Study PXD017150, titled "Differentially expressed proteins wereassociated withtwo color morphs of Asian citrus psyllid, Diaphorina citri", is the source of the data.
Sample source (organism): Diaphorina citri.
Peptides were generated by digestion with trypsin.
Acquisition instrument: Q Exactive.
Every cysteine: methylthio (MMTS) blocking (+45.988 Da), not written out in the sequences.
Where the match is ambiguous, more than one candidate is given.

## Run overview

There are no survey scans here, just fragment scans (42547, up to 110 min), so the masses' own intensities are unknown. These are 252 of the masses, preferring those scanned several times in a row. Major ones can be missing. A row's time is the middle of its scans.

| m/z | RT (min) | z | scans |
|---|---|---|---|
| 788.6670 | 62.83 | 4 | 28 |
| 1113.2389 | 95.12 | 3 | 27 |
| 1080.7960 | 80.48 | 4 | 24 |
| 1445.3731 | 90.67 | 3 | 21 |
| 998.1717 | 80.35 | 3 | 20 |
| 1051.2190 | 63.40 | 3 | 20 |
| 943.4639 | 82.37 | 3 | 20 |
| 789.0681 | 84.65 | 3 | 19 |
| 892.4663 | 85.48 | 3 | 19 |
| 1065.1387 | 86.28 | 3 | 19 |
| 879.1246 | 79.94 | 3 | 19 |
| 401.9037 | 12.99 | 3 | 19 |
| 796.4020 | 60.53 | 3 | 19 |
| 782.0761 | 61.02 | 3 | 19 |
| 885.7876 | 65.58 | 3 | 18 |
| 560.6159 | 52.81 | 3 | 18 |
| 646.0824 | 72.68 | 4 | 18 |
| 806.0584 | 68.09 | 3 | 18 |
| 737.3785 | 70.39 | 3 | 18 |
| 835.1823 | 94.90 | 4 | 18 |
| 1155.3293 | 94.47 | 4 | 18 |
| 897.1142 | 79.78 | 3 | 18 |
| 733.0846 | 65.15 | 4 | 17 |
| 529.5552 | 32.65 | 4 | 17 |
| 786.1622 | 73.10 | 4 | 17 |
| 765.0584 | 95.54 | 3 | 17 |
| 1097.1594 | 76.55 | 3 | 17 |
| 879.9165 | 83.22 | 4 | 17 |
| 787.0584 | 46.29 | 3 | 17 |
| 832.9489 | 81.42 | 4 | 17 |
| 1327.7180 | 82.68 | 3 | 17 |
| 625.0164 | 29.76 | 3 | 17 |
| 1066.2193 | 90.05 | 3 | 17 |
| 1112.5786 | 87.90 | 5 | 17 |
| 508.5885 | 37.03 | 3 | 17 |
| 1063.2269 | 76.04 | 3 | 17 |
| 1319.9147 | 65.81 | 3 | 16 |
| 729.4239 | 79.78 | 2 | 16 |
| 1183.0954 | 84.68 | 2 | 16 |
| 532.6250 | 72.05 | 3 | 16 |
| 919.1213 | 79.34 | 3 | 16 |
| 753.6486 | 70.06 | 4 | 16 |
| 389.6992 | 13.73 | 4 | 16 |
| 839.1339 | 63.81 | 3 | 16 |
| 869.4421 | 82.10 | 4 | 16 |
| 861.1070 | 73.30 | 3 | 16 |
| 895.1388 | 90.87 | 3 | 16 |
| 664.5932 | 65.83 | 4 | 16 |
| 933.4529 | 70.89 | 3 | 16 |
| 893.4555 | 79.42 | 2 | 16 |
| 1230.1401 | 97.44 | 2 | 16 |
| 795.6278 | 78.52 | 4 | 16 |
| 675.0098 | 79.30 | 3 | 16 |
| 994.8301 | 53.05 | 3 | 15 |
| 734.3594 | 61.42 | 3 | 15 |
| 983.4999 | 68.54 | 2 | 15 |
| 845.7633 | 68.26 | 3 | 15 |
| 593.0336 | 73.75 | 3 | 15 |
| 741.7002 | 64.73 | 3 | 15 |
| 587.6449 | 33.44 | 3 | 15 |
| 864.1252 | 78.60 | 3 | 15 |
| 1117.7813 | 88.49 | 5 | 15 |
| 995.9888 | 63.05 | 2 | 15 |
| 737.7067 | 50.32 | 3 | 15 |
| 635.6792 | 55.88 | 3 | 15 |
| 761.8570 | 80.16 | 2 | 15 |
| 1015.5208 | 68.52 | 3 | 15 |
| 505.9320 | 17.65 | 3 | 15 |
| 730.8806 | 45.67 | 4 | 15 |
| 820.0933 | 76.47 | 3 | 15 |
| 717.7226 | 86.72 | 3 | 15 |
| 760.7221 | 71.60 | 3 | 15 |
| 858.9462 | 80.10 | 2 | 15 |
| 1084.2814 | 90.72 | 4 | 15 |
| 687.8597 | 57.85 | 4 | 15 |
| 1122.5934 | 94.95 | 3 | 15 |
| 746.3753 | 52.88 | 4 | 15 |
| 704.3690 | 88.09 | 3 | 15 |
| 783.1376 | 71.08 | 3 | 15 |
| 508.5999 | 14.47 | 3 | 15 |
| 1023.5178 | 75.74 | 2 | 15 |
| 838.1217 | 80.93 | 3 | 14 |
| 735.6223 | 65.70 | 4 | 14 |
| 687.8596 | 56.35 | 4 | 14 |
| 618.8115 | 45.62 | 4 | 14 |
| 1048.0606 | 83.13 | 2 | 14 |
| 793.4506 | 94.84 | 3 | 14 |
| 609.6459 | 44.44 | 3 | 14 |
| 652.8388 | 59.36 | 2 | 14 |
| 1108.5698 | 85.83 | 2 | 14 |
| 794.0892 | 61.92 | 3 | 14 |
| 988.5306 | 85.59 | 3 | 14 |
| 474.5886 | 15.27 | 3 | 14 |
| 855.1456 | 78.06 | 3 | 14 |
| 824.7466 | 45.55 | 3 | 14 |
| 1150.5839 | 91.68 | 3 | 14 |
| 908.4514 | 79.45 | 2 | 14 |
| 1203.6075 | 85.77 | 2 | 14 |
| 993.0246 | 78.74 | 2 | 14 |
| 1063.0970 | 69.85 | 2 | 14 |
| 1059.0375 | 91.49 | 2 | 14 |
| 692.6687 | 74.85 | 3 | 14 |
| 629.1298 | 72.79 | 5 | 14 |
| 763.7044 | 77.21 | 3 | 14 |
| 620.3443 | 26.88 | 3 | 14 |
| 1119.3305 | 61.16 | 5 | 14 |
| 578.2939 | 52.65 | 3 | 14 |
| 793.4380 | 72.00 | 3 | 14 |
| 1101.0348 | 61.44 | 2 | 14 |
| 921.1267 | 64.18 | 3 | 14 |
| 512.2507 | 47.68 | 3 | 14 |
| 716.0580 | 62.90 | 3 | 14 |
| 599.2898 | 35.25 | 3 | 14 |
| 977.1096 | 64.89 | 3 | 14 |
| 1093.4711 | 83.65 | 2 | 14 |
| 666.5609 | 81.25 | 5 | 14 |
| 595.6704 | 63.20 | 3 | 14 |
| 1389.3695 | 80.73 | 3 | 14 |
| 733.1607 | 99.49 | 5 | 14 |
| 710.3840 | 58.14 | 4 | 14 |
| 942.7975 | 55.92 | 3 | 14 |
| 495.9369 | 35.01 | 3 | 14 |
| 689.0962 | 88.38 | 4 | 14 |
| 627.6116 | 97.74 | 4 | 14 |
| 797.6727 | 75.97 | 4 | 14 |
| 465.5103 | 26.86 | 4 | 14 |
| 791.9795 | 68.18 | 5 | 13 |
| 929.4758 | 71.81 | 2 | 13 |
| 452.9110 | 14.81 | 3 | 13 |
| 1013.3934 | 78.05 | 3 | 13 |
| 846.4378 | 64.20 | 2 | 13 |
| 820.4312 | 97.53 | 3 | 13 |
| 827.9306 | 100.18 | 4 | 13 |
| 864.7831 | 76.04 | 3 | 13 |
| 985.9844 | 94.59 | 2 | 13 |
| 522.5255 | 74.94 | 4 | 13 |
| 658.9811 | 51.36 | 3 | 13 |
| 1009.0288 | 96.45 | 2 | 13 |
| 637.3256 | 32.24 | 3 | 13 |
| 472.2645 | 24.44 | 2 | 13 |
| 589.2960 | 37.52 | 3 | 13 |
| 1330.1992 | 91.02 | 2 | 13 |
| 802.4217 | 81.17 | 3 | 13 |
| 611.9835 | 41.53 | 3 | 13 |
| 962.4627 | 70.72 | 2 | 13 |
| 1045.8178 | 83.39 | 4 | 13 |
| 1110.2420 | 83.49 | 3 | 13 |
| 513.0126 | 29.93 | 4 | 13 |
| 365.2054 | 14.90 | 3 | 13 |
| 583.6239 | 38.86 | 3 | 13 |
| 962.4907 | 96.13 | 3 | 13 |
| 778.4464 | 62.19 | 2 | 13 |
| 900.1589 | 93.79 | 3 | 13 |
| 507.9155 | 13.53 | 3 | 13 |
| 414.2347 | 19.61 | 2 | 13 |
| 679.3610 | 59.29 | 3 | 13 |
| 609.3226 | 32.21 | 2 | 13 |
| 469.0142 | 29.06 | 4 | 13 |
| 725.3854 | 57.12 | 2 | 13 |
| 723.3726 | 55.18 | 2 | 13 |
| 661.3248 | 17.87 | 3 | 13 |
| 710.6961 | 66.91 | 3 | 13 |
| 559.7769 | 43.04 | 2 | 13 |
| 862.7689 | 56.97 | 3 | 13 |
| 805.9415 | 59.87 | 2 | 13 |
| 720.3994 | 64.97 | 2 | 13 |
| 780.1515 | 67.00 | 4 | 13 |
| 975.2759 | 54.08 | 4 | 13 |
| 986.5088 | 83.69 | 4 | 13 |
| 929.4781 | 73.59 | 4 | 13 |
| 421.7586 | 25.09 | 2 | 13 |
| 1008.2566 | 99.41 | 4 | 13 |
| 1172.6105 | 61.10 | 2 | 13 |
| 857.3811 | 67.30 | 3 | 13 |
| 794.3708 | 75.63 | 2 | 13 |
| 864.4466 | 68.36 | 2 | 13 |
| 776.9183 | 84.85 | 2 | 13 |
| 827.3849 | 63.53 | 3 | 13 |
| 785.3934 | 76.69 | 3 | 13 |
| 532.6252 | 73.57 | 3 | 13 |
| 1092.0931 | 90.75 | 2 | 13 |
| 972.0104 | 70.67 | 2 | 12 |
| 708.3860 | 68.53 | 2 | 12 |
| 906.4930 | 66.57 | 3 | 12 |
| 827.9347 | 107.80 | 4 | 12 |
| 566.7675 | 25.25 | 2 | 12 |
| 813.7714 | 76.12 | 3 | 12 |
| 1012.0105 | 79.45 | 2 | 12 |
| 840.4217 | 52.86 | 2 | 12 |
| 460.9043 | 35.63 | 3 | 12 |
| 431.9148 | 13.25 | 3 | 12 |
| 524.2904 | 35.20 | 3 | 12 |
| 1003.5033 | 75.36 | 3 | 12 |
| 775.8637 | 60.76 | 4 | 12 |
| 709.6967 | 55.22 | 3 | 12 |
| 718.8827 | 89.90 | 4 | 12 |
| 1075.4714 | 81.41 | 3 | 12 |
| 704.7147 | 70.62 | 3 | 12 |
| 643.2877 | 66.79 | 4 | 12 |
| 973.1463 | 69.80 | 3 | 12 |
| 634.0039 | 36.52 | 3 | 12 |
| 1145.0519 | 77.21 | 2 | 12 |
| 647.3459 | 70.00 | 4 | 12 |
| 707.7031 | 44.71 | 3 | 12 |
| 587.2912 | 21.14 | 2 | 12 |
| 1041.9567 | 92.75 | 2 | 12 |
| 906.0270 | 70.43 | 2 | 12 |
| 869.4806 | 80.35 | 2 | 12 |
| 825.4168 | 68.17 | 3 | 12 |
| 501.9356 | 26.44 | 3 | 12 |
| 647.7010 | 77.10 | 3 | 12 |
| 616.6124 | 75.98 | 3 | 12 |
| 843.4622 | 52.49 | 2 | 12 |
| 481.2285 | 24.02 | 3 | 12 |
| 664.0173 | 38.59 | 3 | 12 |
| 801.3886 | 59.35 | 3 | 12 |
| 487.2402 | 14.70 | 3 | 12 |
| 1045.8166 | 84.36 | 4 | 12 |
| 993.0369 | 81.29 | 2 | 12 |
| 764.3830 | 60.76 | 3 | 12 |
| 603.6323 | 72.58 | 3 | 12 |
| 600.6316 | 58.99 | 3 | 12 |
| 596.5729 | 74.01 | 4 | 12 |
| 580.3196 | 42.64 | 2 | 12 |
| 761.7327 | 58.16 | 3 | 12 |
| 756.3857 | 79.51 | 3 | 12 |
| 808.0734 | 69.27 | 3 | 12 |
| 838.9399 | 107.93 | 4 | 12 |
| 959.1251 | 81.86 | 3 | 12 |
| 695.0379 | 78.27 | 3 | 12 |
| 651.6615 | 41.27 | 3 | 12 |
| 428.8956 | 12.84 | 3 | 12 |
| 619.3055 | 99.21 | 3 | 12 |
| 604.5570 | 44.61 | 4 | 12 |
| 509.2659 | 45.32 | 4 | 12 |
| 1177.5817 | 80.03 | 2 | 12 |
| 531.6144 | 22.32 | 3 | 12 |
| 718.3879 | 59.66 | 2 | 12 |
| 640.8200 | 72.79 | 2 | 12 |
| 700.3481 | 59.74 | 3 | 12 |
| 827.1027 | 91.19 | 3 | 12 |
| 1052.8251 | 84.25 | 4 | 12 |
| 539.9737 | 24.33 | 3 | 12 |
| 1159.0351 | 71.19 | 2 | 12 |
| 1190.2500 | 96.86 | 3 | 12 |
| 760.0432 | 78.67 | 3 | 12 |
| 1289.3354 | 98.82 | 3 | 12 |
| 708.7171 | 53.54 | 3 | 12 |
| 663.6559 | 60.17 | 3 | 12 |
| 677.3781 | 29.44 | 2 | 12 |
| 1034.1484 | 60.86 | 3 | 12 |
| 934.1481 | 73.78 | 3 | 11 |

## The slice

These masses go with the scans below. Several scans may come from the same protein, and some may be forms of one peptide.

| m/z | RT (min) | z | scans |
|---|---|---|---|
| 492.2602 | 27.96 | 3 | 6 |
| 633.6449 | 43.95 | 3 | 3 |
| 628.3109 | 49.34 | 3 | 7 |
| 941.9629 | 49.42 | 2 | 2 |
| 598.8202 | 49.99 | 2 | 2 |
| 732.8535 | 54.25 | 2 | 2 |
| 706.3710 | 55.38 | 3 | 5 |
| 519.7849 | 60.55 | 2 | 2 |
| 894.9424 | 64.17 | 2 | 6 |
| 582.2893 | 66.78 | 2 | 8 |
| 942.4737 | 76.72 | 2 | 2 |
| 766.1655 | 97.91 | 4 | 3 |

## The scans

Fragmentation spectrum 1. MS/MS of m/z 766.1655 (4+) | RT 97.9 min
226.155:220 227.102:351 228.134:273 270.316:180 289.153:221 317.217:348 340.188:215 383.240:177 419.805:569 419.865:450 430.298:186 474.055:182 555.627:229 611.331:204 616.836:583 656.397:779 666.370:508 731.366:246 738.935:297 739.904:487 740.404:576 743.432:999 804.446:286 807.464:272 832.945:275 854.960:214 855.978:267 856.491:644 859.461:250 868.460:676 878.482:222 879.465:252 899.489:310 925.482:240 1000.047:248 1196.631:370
Explained peaks:
| m/z | ion |
|---|---|
| 317.217 | y(3) |
| 430.298 | y(4) |
| 656.397 | y(6) |
| 743.432 | y(7) |
| 616.836 | b(12)++ |
| 666.370 | b(13)++ |
| 739.904 | b(14)++ |
| 832.945 | b(15)++ |
| 555.627 | b(15)+++ |
| 868.460 | b(16)++ |
| 1196.631 | y(11)-NH3 |
| 859.461 | b(9)-NH3 |
| 226.155 | internal KP |
| 227.102 | internal PE |
| 228.134 | internal QV |
| 340.188 | internal PEL |
| 740.404 | b(14)++ M+1 |
Putative peptide: AAKPKPEGPVEQVFWAIENNLSPELIGK, probability 90%

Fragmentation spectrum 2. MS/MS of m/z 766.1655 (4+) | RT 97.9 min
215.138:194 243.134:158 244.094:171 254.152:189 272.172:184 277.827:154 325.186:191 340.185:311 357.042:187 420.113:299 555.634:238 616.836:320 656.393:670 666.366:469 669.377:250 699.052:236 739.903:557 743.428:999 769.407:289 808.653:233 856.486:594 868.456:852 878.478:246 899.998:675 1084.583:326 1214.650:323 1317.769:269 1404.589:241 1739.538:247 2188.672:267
The same precursor as scan 1 and at about the same time. The peaks in common include scan 1's b(12)++, b(13)++, b(14)++, b(15)+++, b(16)++, y(6) and y(7).
Explained peaks:
| m/z | ion |
|---|---|
| 656.393 | y(6) |
| 743.428 | y(7) |
| 1084.583 | y(10) |
| 616.836 | b(12)++ |
| 666.366 | b(13)++ |
| 739.903 | b(14)++ |
| 555.634 | b(15)+++ |
| 868.456 | b(16)++ |
| 254.152 | b(3)-NH3 |
| 1214.650 | b(12)-H2O |
| 215.138 | internal IE-CO |
| 243.134 | internal IE |
| 244.094 | internal EN |
| 340.185 | internal PEL |
Putative peptide: AAKPKPEGPVEQVFWAIENNLSPELIGK, probability 90%

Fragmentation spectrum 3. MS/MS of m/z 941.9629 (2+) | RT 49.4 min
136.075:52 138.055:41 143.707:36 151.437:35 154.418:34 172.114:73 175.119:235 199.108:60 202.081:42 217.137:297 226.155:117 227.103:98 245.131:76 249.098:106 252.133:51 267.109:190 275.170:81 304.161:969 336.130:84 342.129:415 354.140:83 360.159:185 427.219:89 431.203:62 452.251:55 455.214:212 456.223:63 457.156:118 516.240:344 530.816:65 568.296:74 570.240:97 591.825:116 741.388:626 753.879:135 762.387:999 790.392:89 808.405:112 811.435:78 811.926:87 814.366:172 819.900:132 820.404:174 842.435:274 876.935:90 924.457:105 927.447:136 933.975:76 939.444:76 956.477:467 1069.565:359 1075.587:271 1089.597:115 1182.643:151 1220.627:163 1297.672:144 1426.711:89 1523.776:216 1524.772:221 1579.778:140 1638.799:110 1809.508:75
Explained peaks:
| m/z | ion |
|---|---|
| 175.119 | y(1) |
| 304.161 | y(2) |
| 516.240 | y(4) |
| 741.388 | y(6) |
| 842.435 | y(7) |
| 956.477 | y(8) |
| 1069.565 | y(9) |
| 1182.643 | y(10) |
| 591.825 | y(10)++ |
| 1297.672 | y(11) |
| 1426.711 | y(12) |
| 1523.776 | y(13) |
| 762.387 | y(13)++ |
| 1638.799 | y(14) |
| 819.900 | y(14)++ |
| 245.131 | b(2) |
| 360.159 | b(3) |
| 814.366 | b(7) |
| 927.447 | b(8) |
| 1579.778 | b(14) |
| 790.392 | b(14)++ |
| 939.444 | y(8)-NH3 |
| 753.879 | y(13)-NH3++ |
| 217.137 | a(2) |
| 199.108 | internal TP |
| 226.155 | internal PK |
| 227.103 | internal PE |
| 342.129 | internal DPE |
| 455.214 | internal LDPE |
| 457.156 | internal DPED |
| 568.296 | internal PEDLI |
| 820.404 | y(14)++ M+1 |
| 1524.772 | y(13) M+1 |
Putative peptide: MLDPEDLINTPKPDER, probability 99%

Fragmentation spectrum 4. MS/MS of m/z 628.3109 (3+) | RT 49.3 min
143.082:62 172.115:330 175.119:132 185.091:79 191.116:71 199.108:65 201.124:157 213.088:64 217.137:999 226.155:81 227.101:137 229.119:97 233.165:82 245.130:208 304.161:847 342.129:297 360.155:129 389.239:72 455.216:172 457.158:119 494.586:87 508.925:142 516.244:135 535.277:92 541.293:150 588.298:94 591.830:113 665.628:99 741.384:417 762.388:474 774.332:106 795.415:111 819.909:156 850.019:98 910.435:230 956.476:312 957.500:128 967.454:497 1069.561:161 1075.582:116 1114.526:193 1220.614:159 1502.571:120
Same neutral mass as scan 3, in a different charge state and at about the same time. Shared peaks include that scan's y(2), y(4), y(6), y(8), y(9), y(10)++, y(13)++ and y(14)++.
Explained peaks:
| m/z | ion |
|---|---|
| 175.119 | y(1) |
| 304.161 | y(2) |
| 516.244 | y(4) |
| 741.384 | y(6) |
| 956.476 | y(8) |
| 1069.561 | y(9) |
| 535.277 | y(9)++ |
| 591.830 | y(10)++ |
| 762.388 | y(13)++ |
| 819.909 | y(14)++ |
| 245.130 | b(2) |
| 360.155 | b(3) |
| 217.137 | a(2) |
| 185.091 | internal DP-CO |
| 199.108 | internal TP |
| 201.124 | internal LD-CO |
| 213.088 | internal DP |
| 226.155 | internal PK |
| 227.101 | internal PE |
| 229.119 | internal LD |
| 342.129 | internal DPE |
| 455.216 | internal LDPE |
| 457.158 | internal DPED |
Putative peptide: MLDPEDLINTPKPDER, probability 99%

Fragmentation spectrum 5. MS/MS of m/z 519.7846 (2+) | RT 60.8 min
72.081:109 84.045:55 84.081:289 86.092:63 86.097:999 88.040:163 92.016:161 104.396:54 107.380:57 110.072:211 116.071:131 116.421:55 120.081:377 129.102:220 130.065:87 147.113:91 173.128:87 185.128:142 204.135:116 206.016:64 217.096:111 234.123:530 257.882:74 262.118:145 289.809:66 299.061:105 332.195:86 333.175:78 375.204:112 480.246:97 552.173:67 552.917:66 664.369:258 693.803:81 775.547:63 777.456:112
Explained peaks:
| m/z | ion |
|---|---|
| 147.113 | y(1) |
| 204.135 | y(2) |
| 333.175 | y(3) |
| 480.246 | y(4) |
| 664.369 | y(6) |
| 777.456 | y(7) |
| 262.118 | b(2) |
| 375.204 | b(3) |
| 129.102 | y(1)-H2O |
| 234.123 | a(2) |
| 185.128 | internal IA |
| 332.195 | internal FIA |
| 84.045 | Imm-E-H2O |
| 84.081 | Imm-K-NH3 |
| 86.097 | Imm-L/I |
| 120.081 | Imm-F |
Putative peptide: NFIALFEGK, probability 99%

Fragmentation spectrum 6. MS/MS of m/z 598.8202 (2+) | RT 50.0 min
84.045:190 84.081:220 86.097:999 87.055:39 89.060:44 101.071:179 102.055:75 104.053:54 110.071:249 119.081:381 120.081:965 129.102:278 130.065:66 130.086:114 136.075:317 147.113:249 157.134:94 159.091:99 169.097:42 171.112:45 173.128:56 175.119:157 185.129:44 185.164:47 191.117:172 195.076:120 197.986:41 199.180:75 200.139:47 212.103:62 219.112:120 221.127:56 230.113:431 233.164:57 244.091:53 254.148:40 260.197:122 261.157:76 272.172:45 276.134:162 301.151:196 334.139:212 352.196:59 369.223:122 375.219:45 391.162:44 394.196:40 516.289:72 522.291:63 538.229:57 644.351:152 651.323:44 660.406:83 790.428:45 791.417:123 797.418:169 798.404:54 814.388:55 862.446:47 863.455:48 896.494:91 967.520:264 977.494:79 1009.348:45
Explained peaks:
| m/z | ion |
|---|---|
| 147.113 | y(1) |
| 260.197 | y(2) |
| 375.219 | y(3) |
| 522.291 | y(4) |
| 797.418 | y(6) |
| 896.494 | y(7) |
| 967.520 | y(8) |
| 230.113 | b(2) |
| 301.151 | b(3) |
| 129.102 | y(1)-H2O |
| 130.086 | y(1)-NH3 |
| 212.103 | b(2)-H2O |
| 171.112 | internal AV |
| 276.134 | internal FQ |
| 391.162 | internal QFD |
| 538.229 | internal FQFD |
| 84.045 | Imm-Q-NH3 |
| 84.081 | Imm-K-NH3 |
| 86.097 | Imm-L/I |
| 101.071 | Imm-Q |
| 120.081 | Imm-F |
Putative peptide: TQAVFQFDIK, probability 99%

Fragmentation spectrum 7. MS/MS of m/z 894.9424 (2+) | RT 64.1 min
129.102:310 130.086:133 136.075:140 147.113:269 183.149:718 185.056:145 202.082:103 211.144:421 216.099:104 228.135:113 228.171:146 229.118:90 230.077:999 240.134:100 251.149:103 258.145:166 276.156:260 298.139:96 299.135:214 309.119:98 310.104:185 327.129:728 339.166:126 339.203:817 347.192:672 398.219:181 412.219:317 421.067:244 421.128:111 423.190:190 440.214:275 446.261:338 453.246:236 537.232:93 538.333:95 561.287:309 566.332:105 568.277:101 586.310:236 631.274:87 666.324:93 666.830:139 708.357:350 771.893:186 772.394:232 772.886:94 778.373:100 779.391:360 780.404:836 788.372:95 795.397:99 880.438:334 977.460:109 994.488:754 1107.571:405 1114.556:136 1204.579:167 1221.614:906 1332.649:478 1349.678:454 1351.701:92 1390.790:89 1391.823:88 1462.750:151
Explained peaks:
| m/z | ion |
|---|---|
| 147.113 | y(1) |
| 276.156 | y(2) |
| 347.192 | y(3) |
| 446.261 | y(4) |
| 561.287 | y(5) |
| 708.357 | y(6) |
| 779.391 | y(7) |
| 880.438 | y(8) |
| 994.488 | y(9) |
| 1107.571 | y(10) |
| 1221.614 | y(11) |
| 1349.678 | y(12) |
| 1462.750 | y(13) |
| 780.404 | y(14)++ |
| 230.077 | b(2) |
| 327.129 | b(3) |
| 440.214 | b(4) |
| 568.277 | b(5) |
| 795.397 | b(7) |
| 129.102 | y(1)-H2O |
| 130.086 | y(1)-NH3 |
| 258.145 | y(2)-H2O |
| 977.460 | y(9)-NH3 |
| 1204.579 | y(11)-NH3 |
| 1332.649 | y(12)-NH3 |
| 666.324 | y(12)-H2O++ |
| 666.830 | y(12)-NH3++ |
| 771.893 | y(14)-NH3++ |
| 309.119 | b(3)-H2O |
| 310.104 | b(3)-NH3 |
| 423.190 | b(4)-NH3 |
| 778.373 | b(7)-NH3 |
| 202.082 | a(2) |
| 299.135 | a(3) |
| 412.219 | a(4) |
| 183.149 | internal PL-CO |
| 211.144 | internal PL |
| 216.099 | internal NT |
| 228.135 | internal NL |
| 339.203 | internal PLQ |
| 453.246 | internal NPLQ |
| 566.332 | internal PLQNL |
| 772.394 | y(14)-NH3++ M+1 |
Putative peptide: DNPLQNLNTAFDVAEK, probability 99%

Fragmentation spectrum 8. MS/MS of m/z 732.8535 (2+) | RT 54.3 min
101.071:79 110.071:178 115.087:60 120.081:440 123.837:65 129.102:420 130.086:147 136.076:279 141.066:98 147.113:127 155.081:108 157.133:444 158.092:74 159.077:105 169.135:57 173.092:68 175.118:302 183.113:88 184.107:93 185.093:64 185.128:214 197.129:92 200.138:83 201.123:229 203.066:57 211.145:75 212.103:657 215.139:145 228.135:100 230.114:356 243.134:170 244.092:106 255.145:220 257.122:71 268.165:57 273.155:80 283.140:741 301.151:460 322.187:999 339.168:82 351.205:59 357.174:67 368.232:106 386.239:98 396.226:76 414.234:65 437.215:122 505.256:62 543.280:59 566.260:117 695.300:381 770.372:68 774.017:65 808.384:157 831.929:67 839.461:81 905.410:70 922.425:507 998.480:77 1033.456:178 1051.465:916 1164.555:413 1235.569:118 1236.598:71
Explained peaks:
| m/z | ion |
|---|---|
| 175.118 | y(1) |
| 322.187 | y(2) |
| 437.215 | y(3) |
| 566.260 | y(4) |
| 695.300 | y(5) |
| 808.384 | y(6) |
| 922.425 | y(7) |
| 1051.465 | y(8) |
| 1164.555 | y(9) |
| 230.114 | b(3) |
| 301.151 | b(4) |
| 414.234 | b(5) |
| 543.280 | b(6) |
| 158.092 | y(1)-NH3 |
| 905.410 | y(7)-NH3 |
| 1033.456 | y(8)-H2O |
| 212.103 | b(3)-H2O |
| 283.140 | b(4)-H2O |
| 396.226 | b(5)-H2O |
| 101.071 | a(2) |
| 273.155 | a(4) |
| 386.239 | a(5) |
| 141.066 | internal GT-H2O |
| 155.081 | internal TA-H2O |
| 157.133 | internal AI-CO |
| 159.077 | internal GT |
| 173.092 | internal TA |
| 185.128 | internal AI |
| 200.138 | internal NI-CO |
| 215.139 | internal IE-CO |
| 228.135 | internal NI |
| 243.134 | internal IE |
| 244.092 | internal EN |
| 339.168 | internal IEN-H2O |
| 357.174 | internal IEN |
| 120.081 | Imm-F |
Putative peptide: AGTAIENIEEDFR, probability 99%

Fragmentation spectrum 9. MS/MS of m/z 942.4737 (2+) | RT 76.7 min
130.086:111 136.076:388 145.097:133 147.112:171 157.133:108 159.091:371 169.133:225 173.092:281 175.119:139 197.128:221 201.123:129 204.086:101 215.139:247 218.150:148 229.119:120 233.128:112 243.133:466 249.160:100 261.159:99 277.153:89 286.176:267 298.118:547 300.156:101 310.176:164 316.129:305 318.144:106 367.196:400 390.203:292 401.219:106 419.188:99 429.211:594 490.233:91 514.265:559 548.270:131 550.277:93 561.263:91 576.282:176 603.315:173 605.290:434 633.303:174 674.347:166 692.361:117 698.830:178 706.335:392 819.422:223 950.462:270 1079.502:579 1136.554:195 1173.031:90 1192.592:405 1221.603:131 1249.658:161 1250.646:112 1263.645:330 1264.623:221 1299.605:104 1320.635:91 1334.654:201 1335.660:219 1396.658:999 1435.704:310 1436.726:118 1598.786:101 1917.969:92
Explained peaks:
| m/z | ion |
|---|---|
| 147.112 | y(1) |
| 218.150 | y(2) |
| 548.270 | y(6) |
| 605.290 | y(7) |
| 706.335 | y(8) |
| 819.422 | y(9) |
| 950.462 | y(10) |
| 1079.502 | y(11) |
| 1192.592 | y(12) |
| 1334.654 | y(14) |
| 1435.704 | y(15) |
| 1598.786 | y(16) |
| 173.092 | b(2) |
| 286.176 | b(3) |
| 550.277 | b(5) |
| 692.361 | b(7) |
| 130.086 | y(1)-NH3 |
| 201.123 | y(2)-NH3 |
| 603.315 | b(6)-H2O |
| 674.347 | b(7)-H2O |
| 145.097 | a(2) |
| 136.076 | Imm-Y |
| 1335.660 | y(14) M+1 |
Putative peptide: TAIYTAAIEMLTGGSADAK, probability 99%

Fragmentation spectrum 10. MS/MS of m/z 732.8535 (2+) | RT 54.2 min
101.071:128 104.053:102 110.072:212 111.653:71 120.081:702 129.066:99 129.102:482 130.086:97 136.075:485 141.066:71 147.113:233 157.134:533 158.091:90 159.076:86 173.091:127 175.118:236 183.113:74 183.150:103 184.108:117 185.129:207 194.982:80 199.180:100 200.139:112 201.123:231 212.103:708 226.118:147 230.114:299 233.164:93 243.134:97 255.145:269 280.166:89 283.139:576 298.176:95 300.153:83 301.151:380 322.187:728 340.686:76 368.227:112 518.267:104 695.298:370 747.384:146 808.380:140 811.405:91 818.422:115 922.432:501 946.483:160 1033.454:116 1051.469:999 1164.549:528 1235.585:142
The same precursor as scan 8 and at about the same time. Recurring here: that scan's b(4), y(1), y(2), y(5), y(6), y(7), y(8) and y(9).
Explained peaks:
| m/z | ion |
|---|---|
| 175.118 | y(1) |
| 322.187 | y(2) |
| 695.298 | y(5) |
| 808.380 | y(6) |
| 922.432 | y(7) |
| 1051.469 | y(8) |
| 1164.549 | y(9) |
| 1235.585 | y(10) |
| 129.066 | b(2) |
| 230.114 | b(3) |
| 301.151 | b(4) |
| 158.091 | y(1)-NH3 |
| 1033.454 | y(8)-H2O |
| 212.103 | b(3)-H2O |
| 283.139 | b(4)-H2O |
| 101.071 | a(2) |
| 141.066 | internal GT-H2O |
| 157.134 | internal AI-CO |
| 159.076 | internal GT |
| 173.091 | internal TA |
| 185.129 | internal AI |
| 243.134 | internal IE |
| 120.081 | Imm-F |
Putative peptide: AGTAIENIEEDFR, probability 99%

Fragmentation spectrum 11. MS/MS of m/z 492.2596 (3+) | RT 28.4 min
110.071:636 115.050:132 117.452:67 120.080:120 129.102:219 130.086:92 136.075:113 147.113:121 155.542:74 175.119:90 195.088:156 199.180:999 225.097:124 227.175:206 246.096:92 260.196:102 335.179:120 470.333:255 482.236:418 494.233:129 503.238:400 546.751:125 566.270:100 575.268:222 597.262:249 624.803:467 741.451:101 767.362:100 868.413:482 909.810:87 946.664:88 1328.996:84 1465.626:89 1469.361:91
Explained peaks: no ion series assigned
Putative peptide: unknown

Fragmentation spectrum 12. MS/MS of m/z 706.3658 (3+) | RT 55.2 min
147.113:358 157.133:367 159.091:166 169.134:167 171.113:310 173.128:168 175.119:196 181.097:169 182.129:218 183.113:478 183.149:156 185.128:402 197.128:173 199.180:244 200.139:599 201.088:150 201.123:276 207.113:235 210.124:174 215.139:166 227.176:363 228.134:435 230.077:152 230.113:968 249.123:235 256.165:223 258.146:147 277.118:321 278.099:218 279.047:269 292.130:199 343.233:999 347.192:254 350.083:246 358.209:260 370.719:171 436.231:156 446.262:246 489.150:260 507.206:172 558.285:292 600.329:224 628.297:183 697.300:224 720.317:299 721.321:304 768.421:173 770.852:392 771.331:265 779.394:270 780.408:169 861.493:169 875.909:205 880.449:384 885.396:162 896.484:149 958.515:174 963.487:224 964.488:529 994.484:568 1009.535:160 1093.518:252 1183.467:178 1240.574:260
Compared with scan 7, this peptide measures about 328.21 Da heavier. Recurring here: that scan's y(1), y(3), y(4), y(7), y(8), y(9) and y(14)++. Shifted by that mass: scan 7's b(2) to 558.285 (b(5) here), b(4) to 768.421 (b(7) here), b(5) to 896.484 (b(8) here).
Explained peaks:
| m/z | ion |
|---|---|
| 147.113 | y(1) |
| 347.192 | y(3) |
| 446.262 | y(4) |
| 779.394 | y(7) |
| 880.449 | y(8) |
| 994.484 | y(9) |
| 780.408 | y(14)++ |
| 201.123 | b(2) |
| 558.285 | b(5) |
| 768.421 | b(7) |
| 896.484 | b(8) |
| 258.146 | y(2)-H2O |
| 183.113 | b(2)-H2O |
| 173.128 | a(2) |
Putative peptide: LSKDNPLQNLNTAFDVAEK, probability 99%

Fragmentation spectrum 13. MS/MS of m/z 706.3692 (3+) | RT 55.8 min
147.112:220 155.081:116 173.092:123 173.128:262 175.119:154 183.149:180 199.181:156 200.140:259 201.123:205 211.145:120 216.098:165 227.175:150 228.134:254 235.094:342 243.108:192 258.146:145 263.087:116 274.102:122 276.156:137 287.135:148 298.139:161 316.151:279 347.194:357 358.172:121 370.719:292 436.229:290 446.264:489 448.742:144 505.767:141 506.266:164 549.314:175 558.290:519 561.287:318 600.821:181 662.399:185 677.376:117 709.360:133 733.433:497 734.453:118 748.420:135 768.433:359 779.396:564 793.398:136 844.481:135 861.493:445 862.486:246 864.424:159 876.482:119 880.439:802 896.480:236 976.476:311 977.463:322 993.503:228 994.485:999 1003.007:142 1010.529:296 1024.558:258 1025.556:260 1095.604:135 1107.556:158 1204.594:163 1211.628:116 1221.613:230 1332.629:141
The same precursor as scan 12. Shared peaks include scan 12's b(7), b(8), y(1), y(3), y(4), y(7), y(8) and y(9).
Explained peaks:
| m/z | ion |
|---|---|
| 147.112 | y(1) |
| 276.156 | y(2) |
| 347.194 | y(3) |
| 446.264 | y(4) |
| 561.287 | y(5) |
| 779.396 | y(7) |
| 880.439 | y(8) |
| 994.485 | y(9) |
| 1107.556 | y(10) |
| 1221.613 | y(11) |
| 201.123 | b(2) |
| 558.290 | b(5) |
| 768.433 | b(7) |
| 896.480 | b(8) |
| 448.742 | b(8)++ |
| 1010.529 | b(9) |
| 505.767 | b(9)++ |
| 258.146 | y(2)-H2O |
| 976.476 | y(9)-H2O |
| 977.463 | y(9)-NH3 |
| 1204.594 | y(11)-NH3 |
| 1332.629 | y(12)-NH3 |
| 993.503 | b(9)-NH3 |
| 173.128 | a(2) |
| 155.081 | internal TA-H2O |
| 173.092 | internal TA |
| 183.149 | internal PL-CO |
| 200.140 | internal NL-CO |
| 211.145 | internal PL |
| 216.098 | internal NT |
| 228.134 | internal NL |
| 243.108 | internal QN |
| 287.135 | internal NTA |
| 358.172 | internal KDN |
| 506.266 | b(9)++ M+1 |
Putative peptide: LSKDNPLQNLNTAFDVAEK, probability 99%

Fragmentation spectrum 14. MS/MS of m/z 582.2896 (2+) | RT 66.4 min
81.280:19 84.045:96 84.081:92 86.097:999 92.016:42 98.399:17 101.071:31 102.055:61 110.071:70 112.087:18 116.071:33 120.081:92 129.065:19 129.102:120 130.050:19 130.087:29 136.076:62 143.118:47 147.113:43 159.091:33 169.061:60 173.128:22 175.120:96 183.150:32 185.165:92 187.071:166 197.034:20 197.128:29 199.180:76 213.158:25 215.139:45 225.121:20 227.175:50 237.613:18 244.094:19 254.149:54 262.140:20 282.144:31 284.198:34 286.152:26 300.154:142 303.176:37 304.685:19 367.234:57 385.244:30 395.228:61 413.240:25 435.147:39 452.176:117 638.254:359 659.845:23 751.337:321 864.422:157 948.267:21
Explained peaks:
| m/z | ion |
|---|---|
| 175.120 | y(1) |
| 303.176 | y(2) |
| 452.176 | y(3) |
| 638.254 | y(4) |
| 751.337 | y(5) |
| 864.422 | y(6) |
| 187.071 | b(2) |
| 300.154 | b(3) |
| 413.240 | b(4) |
| 286.152 | y(2)-NH3 |
| 435.147 | y(3)-NH3 |
| 169.061 | b(2)-H2O |
| 282.144 | b(3)-H2O |
| 395.228 | b(4)-H2O |
| 102.055 | a(1) |
| 385.244 | a(4) |
| 199.180 | internal LL-CO |
| 227.175 | internal LL |
| 284.198 | internal GLL |
| 84.045 | Imm-E-H2O |
| 86.097 | Imm-L/I |
| 101.071 | Imm-Q |
| 112.087 | Imm-R-NH3 |
| 159.091 | Imm-W |
Putative peptide: EGLLLWCQR, probability 95%

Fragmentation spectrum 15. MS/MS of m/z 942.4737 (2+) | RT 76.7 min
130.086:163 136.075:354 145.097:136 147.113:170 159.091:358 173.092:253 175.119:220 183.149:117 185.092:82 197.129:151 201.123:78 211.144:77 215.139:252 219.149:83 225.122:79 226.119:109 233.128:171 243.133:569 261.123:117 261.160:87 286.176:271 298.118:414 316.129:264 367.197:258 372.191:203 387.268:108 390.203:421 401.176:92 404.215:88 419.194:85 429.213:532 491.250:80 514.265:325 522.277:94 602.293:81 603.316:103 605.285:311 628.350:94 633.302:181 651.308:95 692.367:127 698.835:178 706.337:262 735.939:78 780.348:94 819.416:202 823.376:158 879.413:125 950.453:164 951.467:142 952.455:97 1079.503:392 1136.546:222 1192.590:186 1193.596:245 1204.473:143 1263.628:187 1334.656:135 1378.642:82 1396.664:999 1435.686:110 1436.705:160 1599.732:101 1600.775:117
Same precursor as scan 9 and at about the same time. The peaks in common include scan 9's y(7), y(8), y(9), y(10), y(11), y(12), y(14) and y(15).
Explained peaks:
| m/z | ion |
|---|---|
| 147.113 | y(1) |
| 404.215 | y(4) |
| 491.250 | y(5) |
| 605.285 | y(7) |
| 706.337 | y(8) |
| 819.416 | y(9) |
| 950.453 | y(10) |
| 1079.503 | y(11) |
| 1192.590 | y(12) |
| 1263.628 | y(13) |
| 1334.656 | y(14) |
| 1435.686 | y(15) |
| 173.092 | b(2) |
| 286.176 | b(3) |
| 692.367 | b(7) |
| 130.086 | y(1)-NH3 |
| 201.123 | y(2)-NH3 |
| 603.316 | b(6)-H2O |
| 145.097 | a(2) |
| 136.075 | Imm-Y |
| 1193.596 | y(12) M+1 |
Putative peptide: TAIYTAAIEMLTGGSADAK, probability 99%

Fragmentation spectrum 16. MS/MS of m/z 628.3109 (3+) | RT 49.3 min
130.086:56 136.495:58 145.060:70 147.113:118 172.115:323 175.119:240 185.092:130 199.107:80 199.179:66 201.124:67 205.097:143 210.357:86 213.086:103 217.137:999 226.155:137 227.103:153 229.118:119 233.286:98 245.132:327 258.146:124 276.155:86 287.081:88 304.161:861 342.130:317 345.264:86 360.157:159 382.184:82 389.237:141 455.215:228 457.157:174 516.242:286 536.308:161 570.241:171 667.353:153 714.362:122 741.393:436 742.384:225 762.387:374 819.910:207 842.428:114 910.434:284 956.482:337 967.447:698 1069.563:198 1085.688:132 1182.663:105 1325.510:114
The same precursor as scan 4 and at about the same time. The peaks in common include that scan's y(1), y(2), y(4), y(6), y(8), y(9), y(13)++ and y(14)++.
Explained peaks:
| m/z | ion |
|---|---|
| 175.119 | y(1) |
| 304.161 | y(2) |
| 516.242 | y(4) |
| 741.393 | y(6) |
| 842.428 | y(7) |
| 956.482 | y(8) |
| 1069.563 | y(9) |
| 1182.663 | y(10) |
| 762.387 | y(13)++ |
| 819.910 | y(14)++ |
| 245.132 | b(2) |
| 360.157 | b(3) |
| 217.137 | a(2) |
| 185.092 | internal DP-CO |
| 199.107 | internal TP |
| 201.124 | internal LD-CO |
| 213.086 | internal DP |
| 226.155 | internal PK |
| 227.103 | internal PE |
| 229.118 | internal LD |
| 342.130 | internal DPE |
| 455.215 | internal LDPE |
| 457.157 | internal DPED |
Putative peptide: MLDPEDLINTPKPDER, probability 99%

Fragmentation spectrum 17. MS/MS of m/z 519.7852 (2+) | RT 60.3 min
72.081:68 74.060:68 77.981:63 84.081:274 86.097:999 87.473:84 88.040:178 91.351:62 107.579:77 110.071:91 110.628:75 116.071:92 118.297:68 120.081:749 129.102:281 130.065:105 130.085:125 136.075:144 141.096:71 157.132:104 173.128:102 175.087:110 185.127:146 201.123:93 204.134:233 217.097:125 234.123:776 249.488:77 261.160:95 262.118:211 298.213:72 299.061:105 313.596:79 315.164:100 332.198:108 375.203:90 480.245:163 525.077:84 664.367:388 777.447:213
The same precursor as scan 5. The peaks in common include that scan's b(2), b(3), y(2), y(4), y(6) and y(7).
Explained peaks:
| m/z | ion |
|---|---|
| 204.134 | y(2) |
| 480.245 | y(4) |
| 664.367 | y(6) |
| 777.447 | y(7) |
| 262.118 | b(2) |
| 375.203 | b(3) |
| 129.102 | y(1)-H2O |
| 130.085 | y(1)-NH3 |
| 315.164 | y(3)-H2O |
| 234.123 | a(2) |
| 157.132 | internal IA-CO |
| 185.127 | internal IA |
| 261.160 | internal FI |
| 298.213 | internal IAL |
| 332.198 | internal FIA |
| 84.081 | Imm-K-NH3 |
| 86.097 | Imm-L/I |
| 120.081 | Imm-F |
Putative peptide: NFIALFEGK, probability 99%

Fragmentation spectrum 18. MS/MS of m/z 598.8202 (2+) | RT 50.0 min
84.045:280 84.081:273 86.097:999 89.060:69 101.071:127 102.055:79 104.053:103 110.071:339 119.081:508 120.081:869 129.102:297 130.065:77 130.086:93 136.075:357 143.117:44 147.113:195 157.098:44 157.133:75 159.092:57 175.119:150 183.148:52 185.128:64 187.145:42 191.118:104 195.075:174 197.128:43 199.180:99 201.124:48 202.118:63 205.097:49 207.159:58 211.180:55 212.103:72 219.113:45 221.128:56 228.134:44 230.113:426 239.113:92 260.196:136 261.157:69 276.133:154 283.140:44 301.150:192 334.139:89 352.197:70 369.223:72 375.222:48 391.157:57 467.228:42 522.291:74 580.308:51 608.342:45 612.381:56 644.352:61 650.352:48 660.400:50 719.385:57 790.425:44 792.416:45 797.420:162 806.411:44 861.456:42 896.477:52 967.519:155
Same precursor as scan 6 and at about the same time. Recurring here: that scan's b(3), y(1), y(2), y(3), y(4), y(6), y(7) and y(8).
Explained peaks:
| m/z | ion |
|---|---|
| 147.113 | y(1) |
| 260.196 | y(2) |
| 375.222 | y(3) |
| 522.291 | y(4) |
| 650.352 | y(5) |
| 797.420 | y(6) |
| 896.477 | y(7) |
| 967.519 | y(8) |
| 230.113 | b(2) |
| 301.150 | b(3) |
| 129.102 | y(1)-H2O |
| 130.086 | y(1)-NH3 |
| 212.103 | b(2)-H2O |
| 283.140 | b(3)-H2O |
| 202.118 | a(2) |
| 276.133 | internal FQ |
| 391.157 | internal QFD |
| 84.045 | Imm-Q-NH3 |
| 84.081 | Imm-K-NH3 |
| 86.097 | Imm-L/I |
| 101.071 | Imm-Q |
| 120.081 | Imm-F |
Putative peptide: TQAVFQFDIK, probability 99%

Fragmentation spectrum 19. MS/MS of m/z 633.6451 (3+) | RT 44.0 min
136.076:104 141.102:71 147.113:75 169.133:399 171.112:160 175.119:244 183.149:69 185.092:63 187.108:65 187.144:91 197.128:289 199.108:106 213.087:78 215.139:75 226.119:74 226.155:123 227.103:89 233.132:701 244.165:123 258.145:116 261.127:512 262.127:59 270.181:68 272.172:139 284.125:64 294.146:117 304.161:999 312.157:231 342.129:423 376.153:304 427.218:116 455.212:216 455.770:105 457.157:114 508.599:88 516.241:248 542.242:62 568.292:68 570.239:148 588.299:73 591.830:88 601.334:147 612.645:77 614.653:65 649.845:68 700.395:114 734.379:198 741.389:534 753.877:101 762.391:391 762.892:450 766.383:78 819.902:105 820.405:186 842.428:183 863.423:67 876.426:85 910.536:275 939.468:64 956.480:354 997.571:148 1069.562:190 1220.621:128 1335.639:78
Compared with scan 3, this peptide measures about 16.00 Da heavier. Shared peaks include that scan's y(2), y(4), y(6), y(8), y(9), y(10)++, y(13)++ and y(14)++. Moved by the same mass: scan 3's b(2) to 261.127, b(3) to 376.153.
Explained peaks:
| m/z | ion |
|---|---|
| 175.119 | y(1) |
| 304.161 | y(2) |
| 516.241 | y(4) |
| 741.389 | y(6) |
| 956.480 | y(8) |
| 1069.562 | y(9) |
| 591.830 | y(10)++ |
| 762.391 | y(13)++ |
| 508.599 | y(13)+++ |
| 819.902 | y(14)++ |
| 261.127 | b(2) |
| 376.153 | b(3) |
| 753.877 | y(13)-NH3++ |
| 197.128 | b(2)-CH4SO |
| 312.157 | b(3)-CH4SO |
| 233.132 | a(2) |
| 171.112 | internal TP-CO |
| 185.092 | internal DP-CO |
| 199.108 | internal TP |
| 213.087 | internal DP |
| 226.155 | internal PK |
| 227.103 | internal PE |
| 342.129 | internal DPE |
| 455.212 | internal LDPE |
| 457.157 | internal DPED |
| 762.892 | y(13)++ M+1 |
| 820.405 | y(14)++ M+1 |
Putative peptide: M[+15.9949]LDPEDLINTPKPDER, probability 99%

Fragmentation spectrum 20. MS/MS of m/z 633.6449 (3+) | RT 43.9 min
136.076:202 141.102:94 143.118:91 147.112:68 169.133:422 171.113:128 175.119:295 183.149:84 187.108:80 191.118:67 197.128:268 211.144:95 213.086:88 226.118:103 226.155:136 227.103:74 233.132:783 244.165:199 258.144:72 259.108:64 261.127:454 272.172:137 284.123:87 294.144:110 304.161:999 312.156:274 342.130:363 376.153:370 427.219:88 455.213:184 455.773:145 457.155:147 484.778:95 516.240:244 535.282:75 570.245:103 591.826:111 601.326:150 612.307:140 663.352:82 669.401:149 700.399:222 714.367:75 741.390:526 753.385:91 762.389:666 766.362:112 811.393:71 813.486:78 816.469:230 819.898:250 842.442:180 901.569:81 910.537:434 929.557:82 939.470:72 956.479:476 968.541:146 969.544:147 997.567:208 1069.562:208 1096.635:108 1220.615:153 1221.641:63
The same precursor as scan 19 and at about the same time. The peaks in common include that scan's y(2), y(4), y(6), y(8), y(9), y(10)++, y(13)++ and y(14)++.
Explained peaks:
| m/z | ion |
|---|---|
| 175.119 | y(1) |
| 304.161 | y(2) |
| 516.240 | y(4) |
| 741.390 | y(6) |
| 842.442 | y(7) |
| 956.479 | y(8) |
| 1069.562 | y(9) |
| 535.282 | y(9)++ |
| 591.826 | y(10)++ |
| 762.389 | y(13)++ |
| 819.898 | y(14)++ |
| 261.127 | b(2) |
| 376.153 | b(3) |
| 753.385 | y(13)-H2O++ |
| 811.393 | y(14)-NH3++ |
| 197.128 | b(2)-CH4SO |
| 312.156 | b(3)-CH4SO |
| 766.362 | b(7)-CH4SO |
| 233.132 | a(2) |
| 612.307 | prec-CH4SO+++ |
| 213.086 | internal DP |
| 226.155 | internal PK |
| 227.103 | internal PE |
| 342.130 | internal DPE |
| 455.213 | internal LDPE |
| 457.155 | internal DPED |
Putative peptide: M[+15.9949]LDPEDLINTPKPDER, probability 99%

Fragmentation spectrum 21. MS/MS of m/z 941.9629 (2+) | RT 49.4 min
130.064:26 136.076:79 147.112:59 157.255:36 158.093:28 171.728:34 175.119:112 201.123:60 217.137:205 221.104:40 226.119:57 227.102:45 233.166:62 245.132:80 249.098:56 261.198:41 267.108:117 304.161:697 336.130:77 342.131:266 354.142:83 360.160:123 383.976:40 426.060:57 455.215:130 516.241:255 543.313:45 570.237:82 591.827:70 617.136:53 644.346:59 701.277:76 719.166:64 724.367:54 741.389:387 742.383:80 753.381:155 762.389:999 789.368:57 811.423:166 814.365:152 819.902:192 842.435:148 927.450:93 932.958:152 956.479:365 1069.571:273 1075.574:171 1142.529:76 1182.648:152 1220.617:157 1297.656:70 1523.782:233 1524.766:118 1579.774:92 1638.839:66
The same precursor as scan 3 and at about the same time. Shared peaks include scan 3's y(7), y(8), y(9), y(10), y(10)++, y(13), y(13)++ and y(14)++.
Explained peaks:
| m/z | ion |
|---|---|
| 175.119 | y(1) |
| 304.161 | y(2) |
| 516.241 | y(4) |
| 741.389 | y(6) |
| 842.435 | y(7) |
| 956.479 | y(8) |
| 1069.571 | y(9) |
| 1182.648 | y(10) |
| 591.827 | y(10)++ |
| 1523.782 | y(13) |
| 762.389 | y(13)++ |
| 819.902 | y(14)++ |
| 245.132 | b(2) |
| 360.160 | b(3) |
| 701.277 | b(6) |
| 814.365 | b(7) |
| 927.450 | b(8) |
| 1142.529 | b(10) |
| 1579.774 | b(14) |
| 158.093 | y(1)-NH3 |
| 724.367 | y(6)-NH3 |
| 753.381 | y(13)-H2O++ |
| 217.137 | a(2) |
| 932.958 | prec-H2O++ |
| 227.102 | internal PE |
| 342.131 | internal DPE |
| 455.215 | internal LDPE |
Putative peptide: MLDPEDLINTPKPDER, probability 99%

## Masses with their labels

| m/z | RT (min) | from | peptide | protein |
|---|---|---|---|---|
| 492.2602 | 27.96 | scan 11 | unknown | - |
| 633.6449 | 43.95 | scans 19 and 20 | M[+15.9949]LDPEDLINTPKPDER | Alpha-actinin, sarcomeric-like (A0A1S3CWW5) |
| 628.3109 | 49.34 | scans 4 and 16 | MLDPEDLINTPKPDER | Alpha-actinin, sarcomeric-like (A0A1S3CWW5) |
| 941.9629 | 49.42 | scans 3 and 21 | MLDPEDLINTPKPDER | Alpha-actinin, sarcomeric-like (A0A1S3CWW5) |
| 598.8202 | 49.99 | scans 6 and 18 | TQAVFQFDIK | Hydroxysteroid dehydrogenase-like protein 2 (A0A1S4EIB5) |
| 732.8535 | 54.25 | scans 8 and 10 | AGTAIENIEEDFR | Alpha-actinin, sarcomeric-like (A0A1S3CWW5) |
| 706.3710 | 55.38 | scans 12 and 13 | LSKDNPLQNLNTAFDVAEK | Alpha-actinin, sarcomeric-like (A0A1S3CWW5) |
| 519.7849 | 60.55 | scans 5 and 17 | NFIALFEGK | Hydroxysteroid dehydrogenase-like protein 2 (A0A1S4EIB5) |
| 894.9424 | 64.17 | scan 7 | DNPLQNLNTAFDVAEK | Alpha-actinin, sarcomeric-like (A0A1S3CWW5) |
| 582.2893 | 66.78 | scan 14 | EGLLLWCQR | Alpha-actinin, sarcomeric-like (A0A1S3CWW5) |
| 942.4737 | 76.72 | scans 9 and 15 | TAIYTAAIEMLTGGSADAK | Hydroxysteroid dehydrogenase-like protein 2 (A0A1S4EIB5) |
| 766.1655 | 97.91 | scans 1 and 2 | AAKPKPEGPVEQVFWAIENNLSPELIGK | Hydroxysteroid dehydrogenase-like protein 2 (A0A1S4EIB5) |

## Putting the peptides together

- Scans 1, 2, 5, 6, 9, 15, 17 and 18: 4 peptides of Hydroxysteroid dehydrogenase-like protein 2 (LOC103514840, A0A1S4EIB5). These scans cover residues 199-217, 310-347 and 385-393 of its 428 residues.
- Scans 3, 4, 7, 8, 10, 12, 13, 14, 16, 19, 20 and 21: 5 peptides of Alpha-actinin, sarcomeric-like (LOC103506762, A0A1S3CWW5). These scans cover residues 50-62, 150-158, 198-216 and 223-238 of its 290 residues.